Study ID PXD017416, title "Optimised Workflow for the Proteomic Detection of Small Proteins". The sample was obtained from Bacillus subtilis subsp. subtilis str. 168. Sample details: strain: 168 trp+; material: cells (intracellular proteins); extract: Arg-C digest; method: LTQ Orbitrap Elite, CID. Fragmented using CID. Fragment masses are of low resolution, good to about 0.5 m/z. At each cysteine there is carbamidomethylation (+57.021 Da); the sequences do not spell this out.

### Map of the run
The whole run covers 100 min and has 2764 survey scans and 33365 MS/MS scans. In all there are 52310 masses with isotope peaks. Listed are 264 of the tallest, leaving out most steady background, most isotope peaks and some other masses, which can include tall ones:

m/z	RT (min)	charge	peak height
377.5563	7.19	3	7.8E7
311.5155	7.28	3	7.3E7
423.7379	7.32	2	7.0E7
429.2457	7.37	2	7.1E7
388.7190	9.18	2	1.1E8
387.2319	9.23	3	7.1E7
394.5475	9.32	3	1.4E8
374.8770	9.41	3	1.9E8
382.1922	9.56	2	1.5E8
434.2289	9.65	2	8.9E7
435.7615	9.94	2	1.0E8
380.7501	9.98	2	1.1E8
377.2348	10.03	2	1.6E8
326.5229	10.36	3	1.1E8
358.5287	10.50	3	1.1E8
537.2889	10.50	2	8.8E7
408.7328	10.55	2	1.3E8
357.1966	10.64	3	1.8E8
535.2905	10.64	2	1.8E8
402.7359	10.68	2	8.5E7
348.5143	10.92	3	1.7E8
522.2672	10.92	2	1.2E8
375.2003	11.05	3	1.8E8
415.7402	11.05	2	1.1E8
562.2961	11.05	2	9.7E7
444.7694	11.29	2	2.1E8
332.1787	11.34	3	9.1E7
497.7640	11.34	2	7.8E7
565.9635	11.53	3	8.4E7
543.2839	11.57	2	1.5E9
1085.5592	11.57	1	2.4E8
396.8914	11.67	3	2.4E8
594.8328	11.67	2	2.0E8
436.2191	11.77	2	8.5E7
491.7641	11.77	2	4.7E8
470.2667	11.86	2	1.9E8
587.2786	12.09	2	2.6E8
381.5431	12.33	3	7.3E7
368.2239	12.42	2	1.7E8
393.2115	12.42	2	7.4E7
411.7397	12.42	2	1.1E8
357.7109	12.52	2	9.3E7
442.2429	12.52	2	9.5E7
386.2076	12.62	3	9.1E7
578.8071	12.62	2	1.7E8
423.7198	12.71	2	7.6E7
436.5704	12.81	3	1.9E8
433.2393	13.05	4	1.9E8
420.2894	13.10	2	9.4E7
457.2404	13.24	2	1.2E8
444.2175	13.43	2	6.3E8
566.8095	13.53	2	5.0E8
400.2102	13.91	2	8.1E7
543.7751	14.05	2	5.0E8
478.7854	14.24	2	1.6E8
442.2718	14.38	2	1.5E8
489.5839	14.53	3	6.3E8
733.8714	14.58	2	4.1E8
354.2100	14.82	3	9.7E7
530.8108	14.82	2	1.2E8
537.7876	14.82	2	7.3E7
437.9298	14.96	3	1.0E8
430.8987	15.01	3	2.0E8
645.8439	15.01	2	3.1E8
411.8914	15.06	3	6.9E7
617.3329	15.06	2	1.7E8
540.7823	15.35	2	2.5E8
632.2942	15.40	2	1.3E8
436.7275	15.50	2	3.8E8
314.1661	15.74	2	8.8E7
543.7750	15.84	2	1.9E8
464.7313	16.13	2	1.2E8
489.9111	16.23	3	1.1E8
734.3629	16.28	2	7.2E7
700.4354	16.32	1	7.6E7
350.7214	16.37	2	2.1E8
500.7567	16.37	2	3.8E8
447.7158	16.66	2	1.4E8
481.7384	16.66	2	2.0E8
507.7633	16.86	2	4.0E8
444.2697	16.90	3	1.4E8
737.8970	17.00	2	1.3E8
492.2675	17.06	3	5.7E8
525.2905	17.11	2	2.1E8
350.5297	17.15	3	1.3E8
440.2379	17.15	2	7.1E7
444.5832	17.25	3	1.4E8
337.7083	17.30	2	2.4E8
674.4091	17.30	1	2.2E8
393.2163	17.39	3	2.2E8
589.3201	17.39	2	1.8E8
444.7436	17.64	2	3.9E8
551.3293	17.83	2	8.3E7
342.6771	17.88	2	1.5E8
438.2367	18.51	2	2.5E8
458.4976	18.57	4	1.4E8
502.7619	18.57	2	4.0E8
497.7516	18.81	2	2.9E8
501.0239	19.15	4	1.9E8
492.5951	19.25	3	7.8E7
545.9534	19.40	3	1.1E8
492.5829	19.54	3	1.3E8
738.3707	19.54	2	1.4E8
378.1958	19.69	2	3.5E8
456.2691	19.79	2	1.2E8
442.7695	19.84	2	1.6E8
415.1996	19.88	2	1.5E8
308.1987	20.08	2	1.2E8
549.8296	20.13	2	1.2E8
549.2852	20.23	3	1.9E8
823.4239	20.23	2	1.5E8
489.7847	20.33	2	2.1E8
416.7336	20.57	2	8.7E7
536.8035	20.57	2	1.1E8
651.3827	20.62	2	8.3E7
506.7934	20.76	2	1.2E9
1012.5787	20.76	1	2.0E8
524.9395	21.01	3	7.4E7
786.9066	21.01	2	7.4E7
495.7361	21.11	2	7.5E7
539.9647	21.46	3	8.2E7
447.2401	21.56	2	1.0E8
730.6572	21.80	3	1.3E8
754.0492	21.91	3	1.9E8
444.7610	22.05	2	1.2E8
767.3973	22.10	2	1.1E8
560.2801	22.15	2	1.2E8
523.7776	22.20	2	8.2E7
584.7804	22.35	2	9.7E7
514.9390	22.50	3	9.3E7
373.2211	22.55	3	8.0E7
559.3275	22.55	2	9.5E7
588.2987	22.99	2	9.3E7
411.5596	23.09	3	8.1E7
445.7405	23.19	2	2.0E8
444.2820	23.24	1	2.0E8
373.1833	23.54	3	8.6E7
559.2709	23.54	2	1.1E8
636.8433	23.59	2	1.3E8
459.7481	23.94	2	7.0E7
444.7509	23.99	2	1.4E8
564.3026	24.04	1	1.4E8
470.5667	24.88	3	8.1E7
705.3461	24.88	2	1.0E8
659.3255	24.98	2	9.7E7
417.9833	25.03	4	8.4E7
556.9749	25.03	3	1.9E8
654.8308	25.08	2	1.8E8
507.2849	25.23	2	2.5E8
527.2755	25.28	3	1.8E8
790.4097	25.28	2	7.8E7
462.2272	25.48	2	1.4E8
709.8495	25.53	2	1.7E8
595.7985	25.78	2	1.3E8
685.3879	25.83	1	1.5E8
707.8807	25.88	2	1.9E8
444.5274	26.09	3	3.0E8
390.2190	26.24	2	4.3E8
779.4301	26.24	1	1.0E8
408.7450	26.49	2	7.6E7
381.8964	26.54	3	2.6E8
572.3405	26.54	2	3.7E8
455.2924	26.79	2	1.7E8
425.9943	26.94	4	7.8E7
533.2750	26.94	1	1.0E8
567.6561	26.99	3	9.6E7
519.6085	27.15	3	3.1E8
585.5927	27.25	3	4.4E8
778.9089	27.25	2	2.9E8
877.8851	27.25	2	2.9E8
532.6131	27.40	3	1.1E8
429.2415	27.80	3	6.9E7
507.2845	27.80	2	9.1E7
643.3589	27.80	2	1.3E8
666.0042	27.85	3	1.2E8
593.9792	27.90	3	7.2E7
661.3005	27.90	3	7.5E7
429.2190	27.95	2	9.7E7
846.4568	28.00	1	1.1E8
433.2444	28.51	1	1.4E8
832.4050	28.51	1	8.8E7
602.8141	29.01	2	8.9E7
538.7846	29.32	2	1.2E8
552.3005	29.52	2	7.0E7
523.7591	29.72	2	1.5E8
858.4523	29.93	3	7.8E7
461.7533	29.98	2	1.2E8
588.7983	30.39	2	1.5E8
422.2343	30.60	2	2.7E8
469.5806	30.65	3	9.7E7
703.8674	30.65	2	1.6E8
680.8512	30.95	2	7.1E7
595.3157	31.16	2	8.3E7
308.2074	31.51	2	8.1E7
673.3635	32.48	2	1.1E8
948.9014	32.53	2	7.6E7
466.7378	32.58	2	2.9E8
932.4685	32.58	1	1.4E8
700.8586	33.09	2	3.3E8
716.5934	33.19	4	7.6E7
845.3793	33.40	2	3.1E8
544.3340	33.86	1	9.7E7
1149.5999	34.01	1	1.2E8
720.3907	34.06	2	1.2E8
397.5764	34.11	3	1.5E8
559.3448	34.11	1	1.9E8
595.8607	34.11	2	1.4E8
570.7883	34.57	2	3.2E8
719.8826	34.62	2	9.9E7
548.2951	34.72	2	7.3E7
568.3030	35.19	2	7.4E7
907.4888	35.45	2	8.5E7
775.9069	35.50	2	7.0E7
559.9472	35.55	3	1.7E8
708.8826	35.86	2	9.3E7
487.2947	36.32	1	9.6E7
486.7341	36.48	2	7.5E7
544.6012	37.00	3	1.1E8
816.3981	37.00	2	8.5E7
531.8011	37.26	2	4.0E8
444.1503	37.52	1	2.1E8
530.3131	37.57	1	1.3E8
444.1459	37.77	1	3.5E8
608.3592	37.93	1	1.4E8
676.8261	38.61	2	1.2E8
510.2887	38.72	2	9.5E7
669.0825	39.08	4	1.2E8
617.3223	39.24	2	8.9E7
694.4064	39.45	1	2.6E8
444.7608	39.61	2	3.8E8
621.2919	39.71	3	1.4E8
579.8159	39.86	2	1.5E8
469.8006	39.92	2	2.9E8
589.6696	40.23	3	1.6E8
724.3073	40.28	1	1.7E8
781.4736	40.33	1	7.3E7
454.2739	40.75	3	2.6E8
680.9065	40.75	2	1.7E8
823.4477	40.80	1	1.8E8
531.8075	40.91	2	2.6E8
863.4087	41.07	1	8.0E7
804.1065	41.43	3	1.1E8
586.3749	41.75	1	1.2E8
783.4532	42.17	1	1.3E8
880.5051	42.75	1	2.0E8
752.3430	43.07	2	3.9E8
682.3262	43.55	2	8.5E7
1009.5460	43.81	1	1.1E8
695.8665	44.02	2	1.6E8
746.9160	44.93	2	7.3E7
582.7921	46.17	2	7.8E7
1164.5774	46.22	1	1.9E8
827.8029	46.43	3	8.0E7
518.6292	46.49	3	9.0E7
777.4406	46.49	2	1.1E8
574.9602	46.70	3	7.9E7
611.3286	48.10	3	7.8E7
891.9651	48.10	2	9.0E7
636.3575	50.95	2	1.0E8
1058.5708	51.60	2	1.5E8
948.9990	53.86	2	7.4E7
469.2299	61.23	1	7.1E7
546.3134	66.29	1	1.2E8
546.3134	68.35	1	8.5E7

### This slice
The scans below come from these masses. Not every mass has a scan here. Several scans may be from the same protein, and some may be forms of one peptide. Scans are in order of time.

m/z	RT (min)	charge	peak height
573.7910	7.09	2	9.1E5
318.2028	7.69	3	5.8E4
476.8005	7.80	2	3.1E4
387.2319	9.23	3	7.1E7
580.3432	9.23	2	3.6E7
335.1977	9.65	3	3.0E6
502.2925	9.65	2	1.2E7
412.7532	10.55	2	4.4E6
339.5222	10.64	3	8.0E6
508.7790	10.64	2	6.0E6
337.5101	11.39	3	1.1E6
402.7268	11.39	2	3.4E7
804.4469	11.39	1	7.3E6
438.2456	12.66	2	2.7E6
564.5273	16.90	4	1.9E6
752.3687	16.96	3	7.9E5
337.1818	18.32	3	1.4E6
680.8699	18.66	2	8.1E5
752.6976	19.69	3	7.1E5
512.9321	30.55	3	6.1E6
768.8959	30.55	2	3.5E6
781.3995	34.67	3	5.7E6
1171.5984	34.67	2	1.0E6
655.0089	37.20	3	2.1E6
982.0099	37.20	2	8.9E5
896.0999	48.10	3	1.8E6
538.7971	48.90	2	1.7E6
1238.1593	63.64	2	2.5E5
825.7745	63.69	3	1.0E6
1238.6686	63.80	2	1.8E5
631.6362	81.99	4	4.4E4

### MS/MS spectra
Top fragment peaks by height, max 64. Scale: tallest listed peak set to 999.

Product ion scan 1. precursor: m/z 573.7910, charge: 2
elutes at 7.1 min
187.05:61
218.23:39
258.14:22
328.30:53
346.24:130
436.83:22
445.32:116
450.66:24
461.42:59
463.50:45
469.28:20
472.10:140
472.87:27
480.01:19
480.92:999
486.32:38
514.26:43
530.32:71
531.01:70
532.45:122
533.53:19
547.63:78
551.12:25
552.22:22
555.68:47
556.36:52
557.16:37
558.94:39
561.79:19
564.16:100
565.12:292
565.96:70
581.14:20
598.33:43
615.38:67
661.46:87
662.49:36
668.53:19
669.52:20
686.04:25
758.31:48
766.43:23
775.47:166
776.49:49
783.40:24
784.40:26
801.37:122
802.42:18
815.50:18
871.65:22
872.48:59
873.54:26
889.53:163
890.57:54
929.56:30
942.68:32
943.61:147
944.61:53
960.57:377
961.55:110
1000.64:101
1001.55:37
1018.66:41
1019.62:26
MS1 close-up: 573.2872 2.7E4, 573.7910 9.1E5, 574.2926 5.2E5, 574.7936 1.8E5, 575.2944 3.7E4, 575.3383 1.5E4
Annotation: 218.23 is y2 +AK; 346.24 is y3 +K; 461.42 is y4 +D; 532.45 is y5 +A; 661.46 is y6 +E; 775.47 is y7 +N; 889.53 is y8 +N; 445.32 is y8++; 960.57 is y9 +A; 480.92 is y9++; 530.32 is y10++ +V; 258.14 is b3 +SVA; 486.32 is b5 +NN; 615.38 is b6 +E; 801.37 is b8 +AD; 929.56 is b9 +K; 1000.64 is b10 +A; 328.30 is y3-H2O; 872.48 is y8-NH3; 943.61 is y9-NH3; 472.10 is y9-H2O++; 469.28 is b5-NH3; 598.33 is b6-NH3; 783.40 is b8-H2O; 784.40 is b8-NH3; 565.12 is prec-H2O++; 533.53 is y5 13C; 662.49 is y6 13C; 776.49 is y7 13C; 802.42 is b8 13C; 873.54 is y8-NH3 13C; 890.57 is y8 13C; 944.61 is y9-NH3 13C; 961.55 is y9 13C; 1001.55 is b10 13C
Proposed peptide: SVANNEADKAK, near certain
Source protein: Small ribosomal subunit protein bS20 (rpsT, P21477)

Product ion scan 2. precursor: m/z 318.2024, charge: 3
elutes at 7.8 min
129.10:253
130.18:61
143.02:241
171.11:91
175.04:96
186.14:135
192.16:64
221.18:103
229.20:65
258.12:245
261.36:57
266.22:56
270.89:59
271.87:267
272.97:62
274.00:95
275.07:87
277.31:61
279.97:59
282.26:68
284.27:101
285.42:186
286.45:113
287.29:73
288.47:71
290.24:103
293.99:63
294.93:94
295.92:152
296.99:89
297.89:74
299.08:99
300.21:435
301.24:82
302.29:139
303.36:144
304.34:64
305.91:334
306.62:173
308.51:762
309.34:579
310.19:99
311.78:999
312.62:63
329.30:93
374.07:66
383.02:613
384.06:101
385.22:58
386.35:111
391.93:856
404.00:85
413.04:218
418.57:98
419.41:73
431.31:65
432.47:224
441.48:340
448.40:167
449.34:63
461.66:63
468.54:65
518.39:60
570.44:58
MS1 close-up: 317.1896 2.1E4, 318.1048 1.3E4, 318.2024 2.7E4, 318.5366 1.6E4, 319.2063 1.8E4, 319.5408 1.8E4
Annotation: 284.27 is y2 +HK; 391.93 is y7++; 441.48 is y8++ +V; 171.11 is b2 +AV; 299.08 is b3 +K; 229.20 is b5++ +TG; 570.44 is b6 +L; 404.00 is b8++ +VH; 129.10 is y1-H2O; 143.02 is a2 or y2++
Proposed peptide: AVKTGLVHK, near certain
Source protein: Small ribosomal subunit protein bS20 (rpsT, P21477)

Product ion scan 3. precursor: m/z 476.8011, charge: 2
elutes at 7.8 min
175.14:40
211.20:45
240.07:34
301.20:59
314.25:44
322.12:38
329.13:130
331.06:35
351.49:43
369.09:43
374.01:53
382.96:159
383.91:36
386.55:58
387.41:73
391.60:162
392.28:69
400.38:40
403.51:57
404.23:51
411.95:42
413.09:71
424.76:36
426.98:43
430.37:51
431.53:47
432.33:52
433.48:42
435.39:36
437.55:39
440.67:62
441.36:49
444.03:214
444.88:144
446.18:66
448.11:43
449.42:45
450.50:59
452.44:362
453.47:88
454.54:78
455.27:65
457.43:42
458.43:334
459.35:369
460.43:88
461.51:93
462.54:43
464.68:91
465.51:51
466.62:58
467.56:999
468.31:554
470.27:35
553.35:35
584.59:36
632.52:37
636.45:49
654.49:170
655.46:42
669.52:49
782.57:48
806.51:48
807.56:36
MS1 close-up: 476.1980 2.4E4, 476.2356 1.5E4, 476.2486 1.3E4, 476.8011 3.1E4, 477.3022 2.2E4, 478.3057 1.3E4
Annotation: 654.49 is y6; 782.57 is y7 +K; 391.60 is y7++; 400.38 is b4; 669.52 is b7 +GLV; 806.51 is b8 +H; 636.45 is y6-H2O; 382.96 is y7-H2O++ or y3; 467.56 is prec-H2O++; 655.46 is y6 13C
Proposed peptide: AVKTGLVHK, near certain
Source protein: Small ribosomal subunit protein bS20 (rpsT, P21477)

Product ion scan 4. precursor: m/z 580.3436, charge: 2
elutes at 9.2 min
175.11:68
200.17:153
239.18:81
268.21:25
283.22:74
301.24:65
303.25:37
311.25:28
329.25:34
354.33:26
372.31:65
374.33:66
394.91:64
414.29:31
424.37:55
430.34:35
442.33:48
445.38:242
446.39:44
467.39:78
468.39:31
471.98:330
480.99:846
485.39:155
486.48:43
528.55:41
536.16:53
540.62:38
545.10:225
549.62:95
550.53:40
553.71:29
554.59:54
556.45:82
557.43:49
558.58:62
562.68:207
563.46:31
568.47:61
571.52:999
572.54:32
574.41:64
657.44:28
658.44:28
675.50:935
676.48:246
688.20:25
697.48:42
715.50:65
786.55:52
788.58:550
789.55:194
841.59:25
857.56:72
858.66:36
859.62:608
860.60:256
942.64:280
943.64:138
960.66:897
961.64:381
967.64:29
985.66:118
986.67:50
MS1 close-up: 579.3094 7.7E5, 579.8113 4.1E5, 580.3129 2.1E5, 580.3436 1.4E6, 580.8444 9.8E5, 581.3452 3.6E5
Annotation: 175.11 is y1 +R; 303.25 is y2 +K; 374.33 is y3 +A; 445.38 is y4 +A; 574.41 is y5 +E; 675.50 is y6 +T; 788.58 is y7 +L; 394.91 is y7++; 859.62 is y8 +A; 430.34 is y8++; 960.66 is y9 +T; 480.99 is y9++; 545.10 is y10++ +K; 200.17 is b2 +AK; 301.24 is b3 +T; 372.31 is b4 +A; 485.39 is b5 +L; 715.50 is b7 +TE; 786.55 is b8 +A; 857.56 is b9 +A; 985.66 is b10 +K; 556.45 is y5-H2O; 657.44 is y6-H2O; 841.59 is y8-H2O; 942.64 is y9-H2O; 471.98 is y9-H2O++; 283.22 is b3-H2O; 354.33 is b4-H2O; 467.39 is b5-H2O; 568.47 is b6-H2O; 697.48 is b7-H2O; 967.64 is b10-H2O; 571.52 is prec-H2O++; 446.39 is y4 13C; 486.48 is b5 13C; 676.48 is y6 13C; 789.55 is y7 13C; 858.66 is b9 13C; 860.60 is y8 13C; 961.64 is y9 13C; 986.67 is b10 13C
Proposed peptide: AKTALTEAAKR, near certain
Source protein: Small ribosomal subunit protein bS20 (rpsT, P21477)

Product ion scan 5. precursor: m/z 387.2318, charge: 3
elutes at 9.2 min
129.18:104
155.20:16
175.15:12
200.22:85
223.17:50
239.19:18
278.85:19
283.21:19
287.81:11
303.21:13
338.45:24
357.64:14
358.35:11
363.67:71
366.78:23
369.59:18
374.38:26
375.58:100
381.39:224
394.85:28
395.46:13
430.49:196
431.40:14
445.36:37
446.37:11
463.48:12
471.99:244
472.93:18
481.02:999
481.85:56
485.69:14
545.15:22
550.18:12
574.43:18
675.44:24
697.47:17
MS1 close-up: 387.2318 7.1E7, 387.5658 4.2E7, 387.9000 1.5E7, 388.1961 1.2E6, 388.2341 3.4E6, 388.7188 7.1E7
The same neutral mass as scan 4, in a different charge state and at about the same time. Shared peaks include scan 4's y3, y4, y5, y6, y7++, y8++, y9++ and y10++.
Annotation: 374.38 is y3 +AKR; 445.36 is y4 +A; 223.17 is y4++; 574.43 is y5 +E; 675.44 is y6 +T; 338.45 is y6++; 394.85 is y7++ +L; 430.49 is y8++ +A; 481.02 is y9++ +T; 545.15 is y10++ +K; 363.67 is y10+++; 200.22 is b2 +AK; 471.99 is y9-H2O++; 381.39 is prec-H2O+++; 446.37 is y4 13C
Proposed peptide: AKTALTEAAKR, near certain
Source protein: Small ribosomal subunit protein bS20 (rpsT, P21477)

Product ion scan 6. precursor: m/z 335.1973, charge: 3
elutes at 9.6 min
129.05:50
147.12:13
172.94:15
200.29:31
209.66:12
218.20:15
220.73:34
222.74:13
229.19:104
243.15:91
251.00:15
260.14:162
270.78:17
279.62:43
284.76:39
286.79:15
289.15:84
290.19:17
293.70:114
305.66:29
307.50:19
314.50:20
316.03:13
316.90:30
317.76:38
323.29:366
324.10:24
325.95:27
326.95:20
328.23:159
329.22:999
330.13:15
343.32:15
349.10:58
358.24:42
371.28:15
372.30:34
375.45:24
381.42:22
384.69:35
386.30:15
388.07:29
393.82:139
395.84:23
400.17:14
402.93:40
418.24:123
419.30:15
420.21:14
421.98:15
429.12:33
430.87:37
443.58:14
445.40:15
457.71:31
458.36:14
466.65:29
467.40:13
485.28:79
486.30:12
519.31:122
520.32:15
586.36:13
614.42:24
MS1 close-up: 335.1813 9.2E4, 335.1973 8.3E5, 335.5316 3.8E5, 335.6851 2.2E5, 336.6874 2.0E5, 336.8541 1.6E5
Against scan 4, this peptide measures about 156.10 Da lighter. Shared peaks include that scan's b4 and b5. Moved by the same mass, divided by the ion's charge: scan 4's y4 to 289.15 (y3 here), y5 to 418.24 (y4 here), y6 to 519.31 (y5 here), y9++ to 402.93 (y8++ here).
Annotation: 289.15 is y3 +AAK; 418.24 is y4 +E; 519.31 is y5 +T; 260.14 is y5++; 402.93 is y8++ +TAL; 372.30 is b4; 485.28 is b5 +L; 243.15 is b5++; 293.70 is b6++ +T; 358.24 is b7++ +E; 393.82 is b8++ or y8-H2O++; 329.22 is prec-H2O+++; 419.30 is y4 13C; 486.30 is b5 13C; 520.32 is y5 13C
Proposed peptide: AKTALTEAAK, near certain
Source protein: Small ribosomal subunit protein bS20 (rpsT, P21477)

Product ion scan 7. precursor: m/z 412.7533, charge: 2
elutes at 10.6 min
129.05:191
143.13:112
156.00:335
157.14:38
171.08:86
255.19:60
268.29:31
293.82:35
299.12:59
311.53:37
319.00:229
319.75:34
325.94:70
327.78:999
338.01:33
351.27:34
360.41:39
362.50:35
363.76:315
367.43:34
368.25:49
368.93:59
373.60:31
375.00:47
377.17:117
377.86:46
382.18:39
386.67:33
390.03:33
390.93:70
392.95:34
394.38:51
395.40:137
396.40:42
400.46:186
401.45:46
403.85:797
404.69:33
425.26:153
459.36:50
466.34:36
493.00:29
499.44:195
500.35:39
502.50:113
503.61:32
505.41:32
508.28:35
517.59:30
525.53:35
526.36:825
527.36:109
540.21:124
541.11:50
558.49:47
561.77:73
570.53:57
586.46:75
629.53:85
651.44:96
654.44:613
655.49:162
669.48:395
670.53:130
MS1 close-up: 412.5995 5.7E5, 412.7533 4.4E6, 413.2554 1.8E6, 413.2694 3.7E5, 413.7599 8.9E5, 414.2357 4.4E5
Against scan 2, the neutral mass is about 128.09 Da lighter. Recurring here: scan 2's b2 and b6. Moved by the same mass, divided by the ion's charge: that scan's y2 to 156.00 (y1 here), y7++ to 327.78 (y6++ here).
Annotation: 156.00 is y1 +H; 255.19 is y2 +V; 368.25 is y3 +L; 425.26 is y4 +G; 526.36 is y5 +T; 654.44 is y6 +K; 327.78 is y6++; 171.08 is b2 +AV; 570.53 is b6; 669.48 is b7 +V; 508.28 is y5-H2O; 651.44 is b7-H2O; 143.13 is a2; 403.85 is prec-H2O++; 527.36 is y5 13C; 655.49 is y6 13C; 670.53 is b7 13C
Proposed peptide: AVKTGLVH, near certain
Source protein: Small ribosomal subunit protein bS20 (rpsT, P21477)

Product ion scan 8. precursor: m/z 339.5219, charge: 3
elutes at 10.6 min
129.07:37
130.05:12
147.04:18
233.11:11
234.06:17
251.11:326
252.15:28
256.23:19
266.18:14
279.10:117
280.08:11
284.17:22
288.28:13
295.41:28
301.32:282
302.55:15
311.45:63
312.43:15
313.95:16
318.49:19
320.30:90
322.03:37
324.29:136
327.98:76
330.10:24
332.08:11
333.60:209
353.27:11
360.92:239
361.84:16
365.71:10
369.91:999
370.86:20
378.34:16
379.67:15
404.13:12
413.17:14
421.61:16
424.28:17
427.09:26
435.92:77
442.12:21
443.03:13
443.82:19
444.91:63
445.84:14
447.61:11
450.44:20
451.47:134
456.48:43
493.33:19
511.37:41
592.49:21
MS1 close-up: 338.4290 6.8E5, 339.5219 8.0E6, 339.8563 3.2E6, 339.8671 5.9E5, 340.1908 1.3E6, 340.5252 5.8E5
Annotation: 284.17 is y2 +HK; 511.37 is y4 +NI; 320.30 is y5++ +K; 369.91 is y6++ +V; 451.47 is y7++ +Y; 301.32 is y7+++; 279.10 is b2 +DY; 435.92 is b7++; 129.07 is y1-H2O; 251.11 is a2; 333.60 is prec-H2O+++
Proposed peptide: DYVKNIHK, near certain
Source protein: Bifunctional protein GlmU (glmU, P14192)

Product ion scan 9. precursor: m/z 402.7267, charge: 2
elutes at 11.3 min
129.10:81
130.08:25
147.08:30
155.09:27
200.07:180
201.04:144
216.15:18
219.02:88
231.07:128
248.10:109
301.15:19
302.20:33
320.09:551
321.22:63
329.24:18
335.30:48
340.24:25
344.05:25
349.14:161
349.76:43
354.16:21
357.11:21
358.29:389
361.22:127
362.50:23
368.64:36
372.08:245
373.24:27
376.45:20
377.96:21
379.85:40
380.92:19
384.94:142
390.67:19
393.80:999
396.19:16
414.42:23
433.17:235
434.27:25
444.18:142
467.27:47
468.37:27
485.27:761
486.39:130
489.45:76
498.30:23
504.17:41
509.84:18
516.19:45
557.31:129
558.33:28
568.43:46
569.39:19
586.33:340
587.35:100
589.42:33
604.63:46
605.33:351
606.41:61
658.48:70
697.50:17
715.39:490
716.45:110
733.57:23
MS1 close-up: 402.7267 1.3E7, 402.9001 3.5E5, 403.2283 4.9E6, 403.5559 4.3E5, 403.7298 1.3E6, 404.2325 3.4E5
Against scan 6, the neutral mass is about 199.13 Da lighter. Shared peaks include scan 6's b4 and b5. Moved by the same mass: scan 6's y4 to 219.02 (y2 here), y5 to 320.09 (y3 here).
Annotation: 219.02 is y2 +EA; 320.09 is y3 +T; 433.17 is y4 +L; 504.17 is y5 +A; 605.33 is y6 +T; 200.07 is b2 +AK; 301.15 is b3 +T; 372.08 is b4 +A; 485.27 is b5 +L; 586.33 is b6 +T; 715.39 is b7 +E; 354.16 is b4-H2O; 467.27 is b5-H2O; 358.29 is b7++ or y7-H2O++; 393.80 is prec-H2O++; 373.24 is b4 13C; 434.27 is y4 13C; 486.39 is b5 13C; 587.35 is b6 13C; 606.41 is y6 13C; 716.45 is b7 13C
Proposed peptide: AKTALTEA, near certain
Source protein: Small ribosomal subunit protein bS20 (rpsT, P21477)

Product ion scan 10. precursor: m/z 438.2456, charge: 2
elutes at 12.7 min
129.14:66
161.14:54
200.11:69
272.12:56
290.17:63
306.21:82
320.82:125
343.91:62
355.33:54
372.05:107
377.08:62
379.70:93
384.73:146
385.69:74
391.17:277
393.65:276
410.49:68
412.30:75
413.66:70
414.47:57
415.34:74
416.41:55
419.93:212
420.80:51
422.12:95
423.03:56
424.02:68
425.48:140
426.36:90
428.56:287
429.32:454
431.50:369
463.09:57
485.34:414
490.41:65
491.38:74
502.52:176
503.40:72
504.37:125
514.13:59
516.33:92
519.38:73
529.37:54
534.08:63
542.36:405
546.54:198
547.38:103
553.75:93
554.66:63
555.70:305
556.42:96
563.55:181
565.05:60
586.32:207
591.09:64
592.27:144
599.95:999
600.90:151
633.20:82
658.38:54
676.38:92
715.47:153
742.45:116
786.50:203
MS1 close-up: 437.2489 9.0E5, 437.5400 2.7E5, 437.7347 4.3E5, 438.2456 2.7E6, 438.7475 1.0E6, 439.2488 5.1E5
Relative to scan 9, this peptide measures about 71.04 Da heavier. Recurring here: scan 9's b2, b5, b6 and b7. Shifted by that mass: scan 9's y2 to 290.17 (y3 here), y3 to 391.17 (y4 here), y4 to 504.37 (y5 here), y6 to 676.38 (y7 here).
Annotation: 161.14 is y2 +AA; 290.17 is y3 +E; 391.17 is y4 +T; 504.37 is y5 +L; 676.38 is y7 +TA; 200.11 is b2 +AK; 485.34 is b5 +TAL; 586.32 is b6 +T; 715.47 is b7 +E; 786.50 is b8 +A; 272.12 is y3-H2O; 658.38 is y7-H2O; 429.32 is prec-H2O++
Proposed peptide: AKTALTEAA, near certain
Source protein: Small ribosomal subunit protein bS20 (rpsT, P21477)

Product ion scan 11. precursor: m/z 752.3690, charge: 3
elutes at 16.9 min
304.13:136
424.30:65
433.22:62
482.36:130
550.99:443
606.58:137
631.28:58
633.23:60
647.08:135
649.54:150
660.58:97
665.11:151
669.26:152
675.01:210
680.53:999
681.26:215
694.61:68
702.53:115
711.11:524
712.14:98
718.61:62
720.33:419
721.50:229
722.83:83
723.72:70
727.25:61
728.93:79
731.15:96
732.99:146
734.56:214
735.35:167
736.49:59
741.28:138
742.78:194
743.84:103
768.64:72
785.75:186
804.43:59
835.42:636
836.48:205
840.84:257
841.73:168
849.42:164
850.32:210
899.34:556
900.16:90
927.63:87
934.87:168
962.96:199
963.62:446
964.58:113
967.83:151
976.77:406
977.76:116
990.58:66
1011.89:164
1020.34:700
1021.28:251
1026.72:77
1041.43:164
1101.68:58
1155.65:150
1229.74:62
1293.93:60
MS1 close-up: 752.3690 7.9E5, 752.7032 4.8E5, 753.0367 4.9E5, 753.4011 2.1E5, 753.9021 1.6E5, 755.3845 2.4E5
Annotation: 304.13 is y2 +ER; 433.22 is y3 +E; 649.54 is y5 +SE; 720.33 is y6 +A; 835.42 is y7 +D; 963.62 is y8 +K; 482.36 is y8++; 550.99 is y9++ +H; 1229.74 is y10 +E; 665.11 is y11++ +V; 785.75 is y13++ +KI; 849.42 is y14++ +Q; 899.34 is y15++ +V; 934.87 is y16++ +A; 962.96 is y17++ +G; 1020.34 is y18++ +N; 680.53 is y18+++; 927.63 is b9; 1026.72 is b10 +V; 1155.65 is b11 +E; 647.08 is b12++ +H; 711.11 is b13++ +K; 768.64 is b14++ +D; 976.77 is b18++; 1041.43 is b19++ +E; 694.61 is b19+++; 631.28 is y5-H2O; 669.26 is b7-NH3; 836.48 is y7 13C; 964.58 is y8 13C
Proposed peptide: SENGAVQKIVEHKDASEEER, near certain
Source protein: Bifunctional protein GlmU (glmU, P14192)

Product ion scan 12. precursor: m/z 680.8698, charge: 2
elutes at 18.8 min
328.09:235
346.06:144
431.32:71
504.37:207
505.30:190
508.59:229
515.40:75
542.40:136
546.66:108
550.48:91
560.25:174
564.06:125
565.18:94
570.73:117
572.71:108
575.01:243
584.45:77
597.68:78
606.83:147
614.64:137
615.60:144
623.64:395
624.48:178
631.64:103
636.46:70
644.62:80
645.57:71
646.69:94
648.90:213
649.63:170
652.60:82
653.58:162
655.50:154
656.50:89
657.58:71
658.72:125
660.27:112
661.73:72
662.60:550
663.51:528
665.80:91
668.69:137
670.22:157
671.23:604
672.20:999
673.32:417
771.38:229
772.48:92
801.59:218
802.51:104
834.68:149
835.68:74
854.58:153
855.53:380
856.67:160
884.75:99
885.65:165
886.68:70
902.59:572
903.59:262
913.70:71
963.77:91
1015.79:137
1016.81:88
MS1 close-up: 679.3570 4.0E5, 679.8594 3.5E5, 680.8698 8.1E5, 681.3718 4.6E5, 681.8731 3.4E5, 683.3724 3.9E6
Annotation: 801.59 is y7; 902.59 is y8 +T; 1015.79 is y9 +I; 623.64 is y11++ +TE; 346.06 is b3 +DTE; 560.25 is b5 +IT; 913.70 is b8 +KPK; 328.09 is b3-H2O; 542.40 is b5-H2O; 672.20 is prec-H2O++; 802.51 is y7 13C; 903.59 is y8 13C; 1016.81 is y9 13C
Proposed peptide: DTEITKPKTNTL, near certain
Source protein: Arginine transport ATP-binding protein ArtM (artM, P54537)

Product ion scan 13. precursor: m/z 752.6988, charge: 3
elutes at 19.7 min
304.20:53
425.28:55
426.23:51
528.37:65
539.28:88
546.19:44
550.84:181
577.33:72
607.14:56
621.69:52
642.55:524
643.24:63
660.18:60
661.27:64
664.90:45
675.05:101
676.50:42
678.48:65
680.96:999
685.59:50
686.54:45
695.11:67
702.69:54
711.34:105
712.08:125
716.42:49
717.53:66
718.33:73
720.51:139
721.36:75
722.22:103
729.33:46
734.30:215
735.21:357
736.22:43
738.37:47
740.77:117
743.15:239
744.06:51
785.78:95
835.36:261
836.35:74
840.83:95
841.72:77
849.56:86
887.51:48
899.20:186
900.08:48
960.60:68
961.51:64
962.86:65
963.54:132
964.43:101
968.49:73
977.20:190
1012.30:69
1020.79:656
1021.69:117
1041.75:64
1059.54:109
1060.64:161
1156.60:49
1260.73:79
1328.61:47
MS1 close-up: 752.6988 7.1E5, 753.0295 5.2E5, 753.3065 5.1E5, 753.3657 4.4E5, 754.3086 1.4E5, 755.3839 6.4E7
Compared with scan 11, the neutral mass is about 0.99 Da heavier. Recurring here: that scan's y8, y9++, y11++, y13++, y14++, y15++, y18++ and y18+++.
Annotation: 720.51 is y6; 835.36 is y7 +D; 963.54 is y8 +K; 550.84 is y9++ +H; 1328.61 is y11 +VE; 664.90 is y11++; 785.78 is y13++ +KI; 849.56 is y14++ +Q; 899.20 is y15++ +V; 642.55 is y17+++ +GA; 1020.79 is y18++ +N[Deamidated]; 680.96 is y18+++; 1156.60 is b11; 711.34 is b13++ +HK; 977.20 is b18++; 1041.75 is b19++ +E; 836.35 is y7 13C; 964.43 is y8 13C
Proposed peptide: SEN[Deamidated]GAVQKIVEHKDASEEER, very likely
Source protein: Bifunctional protein GlmU (glmU, P14192)

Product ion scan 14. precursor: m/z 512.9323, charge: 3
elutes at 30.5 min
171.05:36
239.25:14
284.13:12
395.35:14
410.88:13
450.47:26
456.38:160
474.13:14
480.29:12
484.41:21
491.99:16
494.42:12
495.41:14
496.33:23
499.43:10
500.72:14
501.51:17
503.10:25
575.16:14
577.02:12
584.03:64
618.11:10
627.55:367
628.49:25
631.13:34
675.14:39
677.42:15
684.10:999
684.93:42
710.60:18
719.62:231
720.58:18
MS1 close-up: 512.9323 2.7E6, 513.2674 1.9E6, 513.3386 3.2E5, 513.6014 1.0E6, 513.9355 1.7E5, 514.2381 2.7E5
Annotation: 484.41 is y7++; 584.03 is y9++ +QA; 627.55 is y10++ +S; 684.10 is y11++ +L; 456.38 is y11+++; 719.62 is y12++ +A; 171.05 is b2 +VA
Proposed peptide: VALSQAEQFMKER, near certain
Source protein: Bifunctional protein GlmU (glmU, P14192)

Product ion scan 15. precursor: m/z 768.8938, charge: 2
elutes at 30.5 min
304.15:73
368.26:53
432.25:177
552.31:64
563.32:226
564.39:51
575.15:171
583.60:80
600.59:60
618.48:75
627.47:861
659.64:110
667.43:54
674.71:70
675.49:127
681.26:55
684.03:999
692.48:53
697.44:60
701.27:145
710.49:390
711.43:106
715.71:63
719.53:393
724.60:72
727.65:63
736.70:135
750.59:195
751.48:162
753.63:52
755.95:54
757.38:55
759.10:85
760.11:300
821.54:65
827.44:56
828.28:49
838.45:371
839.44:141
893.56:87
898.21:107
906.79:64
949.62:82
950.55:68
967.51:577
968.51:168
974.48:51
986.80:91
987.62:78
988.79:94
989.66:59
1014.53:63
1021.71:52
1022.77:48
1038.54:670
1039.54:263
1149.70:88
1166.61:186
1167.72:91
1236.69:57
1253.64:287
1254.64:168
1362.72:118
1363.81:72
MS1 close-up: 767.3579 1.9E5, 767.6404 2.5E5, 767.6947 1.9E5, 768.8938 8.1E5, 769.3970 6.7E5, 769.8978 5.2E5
Same neutral mass as scan 14, at another charge and at about the same time. Shared peaks include that scan's y10++, y11++ and y12++.
Annotation: 304.15 is y2 +ER; 432.25 is y3 +K; 563.32 is y4 +M; 710.49 is y5 +F; 838.45 is y6 +Q; 967.51 is y7 +E; 1038.54 is y8 +A; 1166.61 is y9 +Q; 1253.64 is y10 +S; 627.47 is y10++; 684.03 is y11++ +L; 719.53 is y12++ +A; 827.44 is b8; 974.48 is b9 +F; 1362.72 is b12 +MKE; 692.48 is y5-H2O; 1236.69 is y10-NH3; 552.31 is b6-H2O; 760.11 is prec-H2O++; 564.39 is y4 13C; 711.43 is y5 13C; 839.44 is y6 13C; 968.51 is y7 13C; 1039.54 is y8 13C; 1167.72 is y9 13C; 1254.64 is y10 13C; 1363.81 is b12 13C
Proposed peptide: VALSQAEQFMKER, near certain
Source protein: Bifunctional protein GlmU (glmU, P14192)

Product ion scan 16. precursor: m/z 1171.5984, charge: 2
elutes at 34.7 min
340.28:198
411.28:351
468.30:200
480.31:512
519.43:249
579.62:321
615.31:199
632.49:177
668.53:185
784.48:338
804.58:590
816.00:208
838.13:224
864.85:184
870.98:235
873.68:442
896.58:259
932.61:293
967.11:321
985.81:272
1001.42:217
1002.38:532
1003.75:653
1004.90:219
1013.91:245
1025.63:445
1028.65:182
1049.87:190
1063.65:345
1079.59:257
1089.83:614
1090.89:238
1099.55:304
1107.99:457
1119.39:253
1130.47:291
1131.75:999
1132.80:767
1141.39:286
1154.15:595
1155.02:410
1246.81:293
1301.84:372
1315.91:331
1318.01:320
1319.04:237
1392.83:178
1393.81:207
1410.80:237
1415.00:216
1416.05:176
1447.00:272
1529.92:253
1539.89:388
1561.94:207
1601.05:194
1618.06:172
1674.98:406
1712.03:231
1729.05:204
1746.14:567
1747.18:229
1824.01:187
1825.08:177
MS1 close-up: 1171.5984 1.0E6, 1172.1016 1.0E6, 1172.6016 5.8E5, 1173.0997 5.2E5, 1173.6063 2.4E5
Annotation: 519.43 is y5; 632.49 is y6 +L; 804.58 is y8 +TA; 932.61 is y9 +K; 1003.75 is y10 +A; 1131.75 is y11 +K; 1246.81 is y12 +D; 1318.01 is y13 +A; 1447.00 is y14 +E; 1674.98 is y16 +NN; 838.13 is y16++; 1746.14 is y17 +A; 873.68 is y17++; 1002.38 is y20++ +ASV; 340.28 is b3 +[Gln->pyro-Glu]-QVE; 411.28 is b4 +A; 668.53 is b7 +SVA; 896.58 is b9 +NN; 1025.63 is b10 +E; 1410.80 is b14; 1824.01 is b18; 1729.05 is y17-NH3; 480.31 is b5-H2O; 1079.59 is b11-NH3; 1392.83 is b14-H2O; 1393.81 is b14-NH3; 1004.90 is y10 13C; 1132.80 is y11 13C; 1319.04 is y13 13C; 1747.18 is y17 13C; 1825.08 is b18 13C
Proposed peptide: [Gln->pyro-Glu]-QVEASVANNEADKAKTALTEAAK, near certain
Source protein: Small ribosomal subunit protein bS20 (rpsT, P21477)

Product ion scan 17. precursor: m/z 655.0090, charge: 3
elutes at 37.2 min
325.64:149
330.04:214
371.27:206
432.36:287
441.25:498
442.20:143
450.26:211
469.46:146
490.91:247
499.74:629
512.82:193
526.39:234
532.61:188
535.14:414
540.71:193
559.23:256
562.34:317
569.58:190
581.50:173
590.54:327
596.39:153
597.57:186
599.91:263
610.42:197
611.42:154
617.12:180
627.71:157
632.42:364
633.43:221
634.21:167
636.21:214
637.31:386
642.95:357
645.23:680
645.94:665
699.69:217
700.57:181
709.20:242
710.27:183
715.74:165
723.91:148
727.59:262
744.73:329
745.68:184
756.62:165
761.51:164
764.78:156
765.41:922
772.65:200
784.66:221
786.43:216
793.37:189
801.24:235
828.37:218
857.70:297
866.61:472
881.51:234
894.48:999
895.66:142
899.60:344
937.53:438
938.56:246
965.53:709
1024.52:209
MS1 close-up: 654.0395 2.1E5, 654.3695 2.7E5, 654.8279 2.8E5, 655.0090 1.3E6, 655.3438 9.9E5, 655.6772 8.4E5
Annotation: 765.41 is y7; 894.48 is y8 +E; 965.53 is y9 +A; 727.59 is b7; 899.60 is b9 +TA; 450.26 is b9++; 499.74 is b10++ +V; 599.91 is b12++ +AE; 756.62 is b15++ +DPT; 866.61 is b17++ +GY; 596.39 is b6-H2O; 490.91 is b10-H2O++; 526.39 is b11-H2O++; 857.70 is b17-H2O++; 895.66 is y8 13C
Proposed peptide: EAKATILTAVAEDPTGYGR, near certain
Source protein: a variant or close relative of Bifunctional protein GlmU (glmU, P14192)

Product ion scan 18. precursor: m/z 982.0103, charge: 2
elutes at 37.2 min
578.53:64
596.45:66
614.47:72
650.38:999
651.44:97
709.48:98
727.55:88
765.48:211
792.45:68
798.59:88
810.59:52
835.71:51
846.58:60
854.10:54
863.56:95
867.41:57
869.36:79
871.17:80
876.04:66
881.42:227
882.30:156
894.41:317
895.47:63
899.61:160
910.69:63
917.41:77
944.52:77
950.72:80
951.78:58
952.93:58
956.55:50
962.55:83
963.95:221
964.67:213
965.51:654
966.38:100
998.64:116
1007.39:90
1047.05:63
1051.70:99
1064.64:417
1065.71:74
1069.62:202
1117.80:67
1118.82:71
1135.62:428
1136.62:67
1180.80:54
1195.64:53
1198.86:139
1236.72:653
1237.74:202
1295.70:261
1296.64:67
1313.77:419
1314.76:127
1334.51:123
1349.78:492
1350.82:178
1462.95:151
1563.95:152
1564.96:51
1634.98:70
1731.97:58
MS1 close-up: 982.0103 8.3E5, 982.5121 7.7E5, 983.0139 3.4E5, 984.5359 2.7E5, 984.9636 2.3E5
Same neutral mass as scan 17, at another charge and at about the same time. Recurring here: scan 17's b7, b9, y7, y8 and y9.
Annotation: 650.38 is y6; 765.48 is y7 +D; 894.41 is y8 +E; 965.51 is y9 +A; 1064.64 is y10 +V; 1135.62 is y11 +A; 1236.72 is y12 +T; 1349.78 is y13 +L; 1462.95 is y14 +I; 1563.95 is y15 +T; 1634.98 is y16 +A; 614.47 is b6; 727.55 is b7 +L; 899.61 is b9 +TA; 998.64 is b10 +V; 1069.62 is b11 +A; 1198.86 is b12 +E; 1313.77 is b13 +D; 1731.97 is b17; 596.45 is b6-H2O; 709.48 is b7-H2O; 810.59 is b8-H2O; 1051.70 is b11-H2O; 1180.80 is b12-H2O; 1295.70 is b13-H2O; 651.44 is y6 13C; 895.47 is y8 13C; 966.38 is y9 13C; 1065.71 is y10 13C; 1136.62 is y11 13C; 1237.74 is y12 13C; 1296.64 is b13-H2O 13C; 1314.76 is b13 13C; 1350.82 is y13 13C; 1564.96 is y15 13C
Proposed peptide: EAKATILTAVAEDPTGYGR, near certain
Source protein: a variant or close relative of Bifunctional protein GlmU (glmU, P14192)

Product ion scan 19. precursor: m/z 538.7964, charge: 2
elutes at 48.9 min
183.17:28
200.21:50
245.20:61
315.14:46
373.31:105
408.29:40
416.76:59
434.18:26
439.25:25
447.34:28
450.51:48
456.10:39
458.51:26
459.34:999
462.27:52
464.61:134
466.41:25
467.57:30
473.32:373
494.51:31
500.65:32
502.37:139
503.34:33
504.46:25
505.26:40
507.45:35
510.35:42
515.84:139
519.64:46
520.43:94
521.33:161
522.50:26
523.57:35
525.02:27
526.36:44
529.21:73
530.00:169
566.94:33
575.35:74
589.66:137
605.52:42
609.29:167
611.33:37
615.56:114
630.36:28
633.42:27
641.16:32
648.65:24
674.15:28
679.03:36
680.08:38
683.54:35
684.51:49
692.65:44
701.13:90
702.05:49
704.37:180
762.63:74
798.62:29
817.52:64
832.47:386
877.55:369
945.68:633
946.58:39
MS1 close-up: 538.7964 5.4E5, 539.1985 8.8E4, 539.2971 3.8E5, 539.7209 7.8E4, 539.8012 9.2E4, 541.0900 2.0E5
Annotation: 245.20 is y2 +IL; 373.31 is y3 +K; 502.37 is y4 +E; 615.56 is y5 +L; 877.55 is y7 +DF; 200.21 is b2 +AQ; 315.14 is b3 +D; 462.27 is b4 +F; 575.35 is b5 +L; 704.37 is b6 +E; 832.47 is b7 +K; 945.68 is b8 +I; 473.32 is b8++; 183.17 is b2-NH3; 530.00 is prec-H2O++; 946.58 is b8 13C
Proposed peptide: AQDFLEKIL, near certain
Source protein: Arginine transport ATP-binding protein ArtM (artM, P54537)

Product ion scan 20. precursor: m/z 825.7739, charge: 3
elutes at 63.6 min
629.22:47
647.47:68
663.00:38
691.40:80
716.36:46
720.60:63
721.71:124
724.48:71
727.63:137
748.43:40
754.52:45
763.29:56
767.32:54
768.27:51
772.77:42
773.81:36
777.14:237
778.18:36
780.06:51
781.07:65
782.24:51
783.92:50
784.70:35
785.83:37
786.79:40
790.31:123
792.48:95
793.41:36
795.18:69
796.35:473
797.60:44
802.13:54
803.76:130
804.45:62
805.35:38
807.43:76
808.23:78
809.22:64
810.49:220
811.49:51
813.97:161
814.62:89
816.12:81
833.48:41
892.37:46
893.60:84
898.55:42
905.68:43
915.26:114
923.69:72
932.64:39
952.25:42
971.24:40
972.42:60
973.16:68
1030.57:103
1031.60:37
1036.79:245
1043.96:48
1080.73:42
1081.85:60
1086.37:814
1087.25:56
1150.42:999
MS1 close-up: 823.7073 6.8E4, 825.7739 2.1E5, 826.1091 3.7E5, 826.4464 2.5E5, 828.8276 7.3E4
Annotation: 647.47 is y6; 810.49 is y7 +Y; 923.69 is y8 +L; 777.14 is b15++; 915.26 is b17++ +LY; 1036.79 is b19++ +DK; 1086.37 is b20++ +V; 1150.42 is b21++ +Q; 796.35 is b22+++ +S; 792.48 is y7-H2O; 727.63 is b7 or b14++; 793.41 is y7-H2O 13C; 811.49 is y7 13C
Proposed peptide: IELSGVKNIGELAEVLYDKVQSA, very likely
Source protein: Polyketide biosynthesis acyl-carrier-protein AcpK (acpK, Q7PC63)

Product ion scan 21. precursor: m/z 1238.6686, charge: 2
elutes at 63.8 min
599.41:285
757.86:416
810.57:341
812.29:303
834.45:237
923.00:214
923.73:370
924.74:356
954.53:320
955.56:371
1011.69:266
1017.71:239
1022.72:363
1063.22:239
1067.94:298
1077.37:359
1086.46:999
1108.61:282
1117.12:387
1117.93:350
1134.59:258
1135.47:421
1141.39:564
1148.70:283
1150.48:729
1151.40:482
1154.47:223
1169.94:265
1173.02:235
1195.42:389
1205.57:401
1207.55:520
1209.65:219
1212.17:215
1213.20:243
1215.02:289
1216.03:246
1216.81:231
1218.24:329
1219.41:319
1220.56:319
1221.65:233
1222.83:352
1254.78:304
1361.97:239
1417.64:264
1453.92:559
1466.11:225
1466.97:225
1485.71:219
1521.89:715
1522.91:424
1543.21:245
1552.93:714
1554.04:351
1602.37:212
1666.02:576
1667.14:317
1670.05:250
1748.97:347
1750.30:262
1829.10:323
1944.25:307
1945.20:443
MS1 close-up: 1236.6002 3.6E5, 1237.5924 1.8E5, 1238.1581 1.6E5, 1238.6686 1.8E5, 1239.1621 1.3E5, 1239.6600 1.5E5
Annotation: 810.57 is y7; 923.73 is y8 +L; 1022.72 is y9 +V; 1222.83 is y11 +AE; 1521.89 is y14 +GEL; 1748.97 is y16 +NI; 1117.12 is y21++; 599.41 is b6; 954.53 is b9 +KNI; 1011.69 is b10 +G; 1453.92 is b14; 1552.93 is b15 +V; 1666.02 is b16 +L; 1829.10 is b17 +Y; 1944.25 is b18 +D; 1150.48 is b21++ +KVQ; 1134.59 is y10-NH3; 1522.91 is y14 13C; 1554.04 is b15 13C; 1667.14 is b16 13C; 1945.20 is b18 13C
Proposed peptide: IELSGVKNIGELAEVLYDKVQSA via the M+1 peak, very likely
Source protein: Polyketide biosynthesis acyl-carrier-protein AcpK (acpK, Q7PC63)

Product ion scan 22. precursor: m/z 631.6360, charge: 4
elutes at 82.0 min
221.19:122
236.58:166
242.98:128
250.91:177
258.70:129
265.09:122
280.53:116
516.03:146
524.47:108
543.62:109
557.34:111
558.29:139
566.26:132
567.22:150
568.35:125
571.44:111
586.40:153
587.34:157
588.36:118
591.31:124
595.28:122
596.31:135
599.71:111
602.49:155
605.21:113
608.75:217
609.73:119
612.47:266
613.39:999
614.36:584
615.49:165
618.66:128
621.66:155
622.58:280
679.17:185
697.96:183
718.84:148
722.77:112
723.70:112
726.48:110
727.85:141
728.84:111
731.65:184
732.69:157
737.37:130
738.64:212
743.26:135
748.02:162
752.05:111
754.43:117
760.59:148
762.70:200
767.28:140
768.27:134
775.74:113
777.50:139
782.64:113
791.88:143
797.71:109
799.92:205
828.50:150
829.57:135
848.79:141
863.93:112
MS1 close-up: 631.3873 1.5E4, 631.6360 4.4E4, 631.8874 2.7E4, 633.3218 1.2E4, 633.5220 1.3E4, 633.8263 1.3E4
Annotation: none made
Proposed peptide: unidentified

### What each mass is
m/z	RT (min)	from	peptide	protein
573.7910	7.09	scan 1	SVANNEADKAK	rpsT
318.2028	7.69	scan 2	AVKTGLVHK	rpsT
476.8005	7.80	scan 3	AVKTGLVHK	rpsT
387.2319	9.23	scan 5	AKTALTEAAKR	rpsT
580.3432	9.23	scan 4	AKTALTEAAKR	rpsT
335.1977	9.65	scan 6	AKTALTEAAK	rpsT
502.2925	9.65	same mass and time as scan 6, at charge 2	AKTALTEAAK	rpsT
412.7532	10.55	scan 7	AVKTGLVH	rpsT
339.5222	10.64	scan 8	DYVKNIHK	glmU
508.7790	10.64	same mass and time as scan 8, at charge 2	DYVKNIHK	glmU
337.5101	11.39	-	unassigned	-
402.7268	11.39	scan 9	AKTALTEA	rpsT
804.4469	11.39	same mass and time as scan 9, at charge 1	AKTALTEA	rpsT
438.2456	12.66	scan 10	AKTALTEAA	rpsT
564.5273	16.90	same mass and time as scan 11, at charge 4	SENGAVQKIVEHKDASEEER	glmU
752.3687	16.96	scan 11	SENGAVQKIVEHKDASEEER	glmU
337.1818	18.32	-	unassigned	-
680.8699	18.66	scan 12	DTEITKPKTNTL	artM
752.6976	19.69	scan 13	SEN[Deamidated]GAVQKIVEHKDASEEER	glmU
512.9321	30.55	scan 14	VALSQAEQFMKER	glmU
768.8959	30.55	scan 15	VALSQAEQFMKER	glmU
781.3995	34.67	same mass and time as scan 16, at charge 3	[Gln->pyro-Glu]-QVEASVANNEADKAKTALTEAAK	rpsT
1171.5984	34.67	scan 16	[Gln->pyro-Glu]-QVEASVANNEADKAKTALTEAAK	rpsT
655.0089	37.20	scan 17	EAKATILTAVAEDPTGYGR	a variant or close relative of glmU
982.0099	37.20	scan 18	EAKATILTAVAEDPTGYGR	a variant or close relative of glmU
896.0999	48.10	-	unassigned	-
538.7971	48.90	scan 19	AQDFLEKIL	artM
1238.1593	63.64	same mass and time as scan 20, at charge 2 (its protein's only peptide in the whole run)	IELSGVKNIGELAEVLYDKVQSA	acpK (rests on one peptide)
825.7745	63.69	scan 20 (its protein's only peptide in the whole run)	IELSGVKNIGELAEVLYDKVQSA	acpK (rests on one peptide)
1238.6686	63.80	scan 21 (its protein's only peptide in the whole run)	IELSGVKNIGELAEVLYDKVQSA via the M+1 peak	acpK (rests on one peptide)
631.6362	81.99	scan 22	unassigned	-

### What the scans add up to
- Scans 1, 2, 3, 4, 5, 6, 7, 9, 10 and 16: 8 peptides of Small ribosomal subunit protein bS20 (rpsT, P21477). These scans cover residues 34-57 and 61-69 of its 88 residues.
- Scans 8, 11, 13, 14, 15, 17 and 18: 4 peptides of Bifunctional protein GlmU (glmU, P14192) or of its close relatives.
- Scans 12 and 19: 2 peptides of Arginine transport ATP-binding protein ArtM (artM, P54537). These scans cover residues 62-73 and 232-240 of its 240 residues.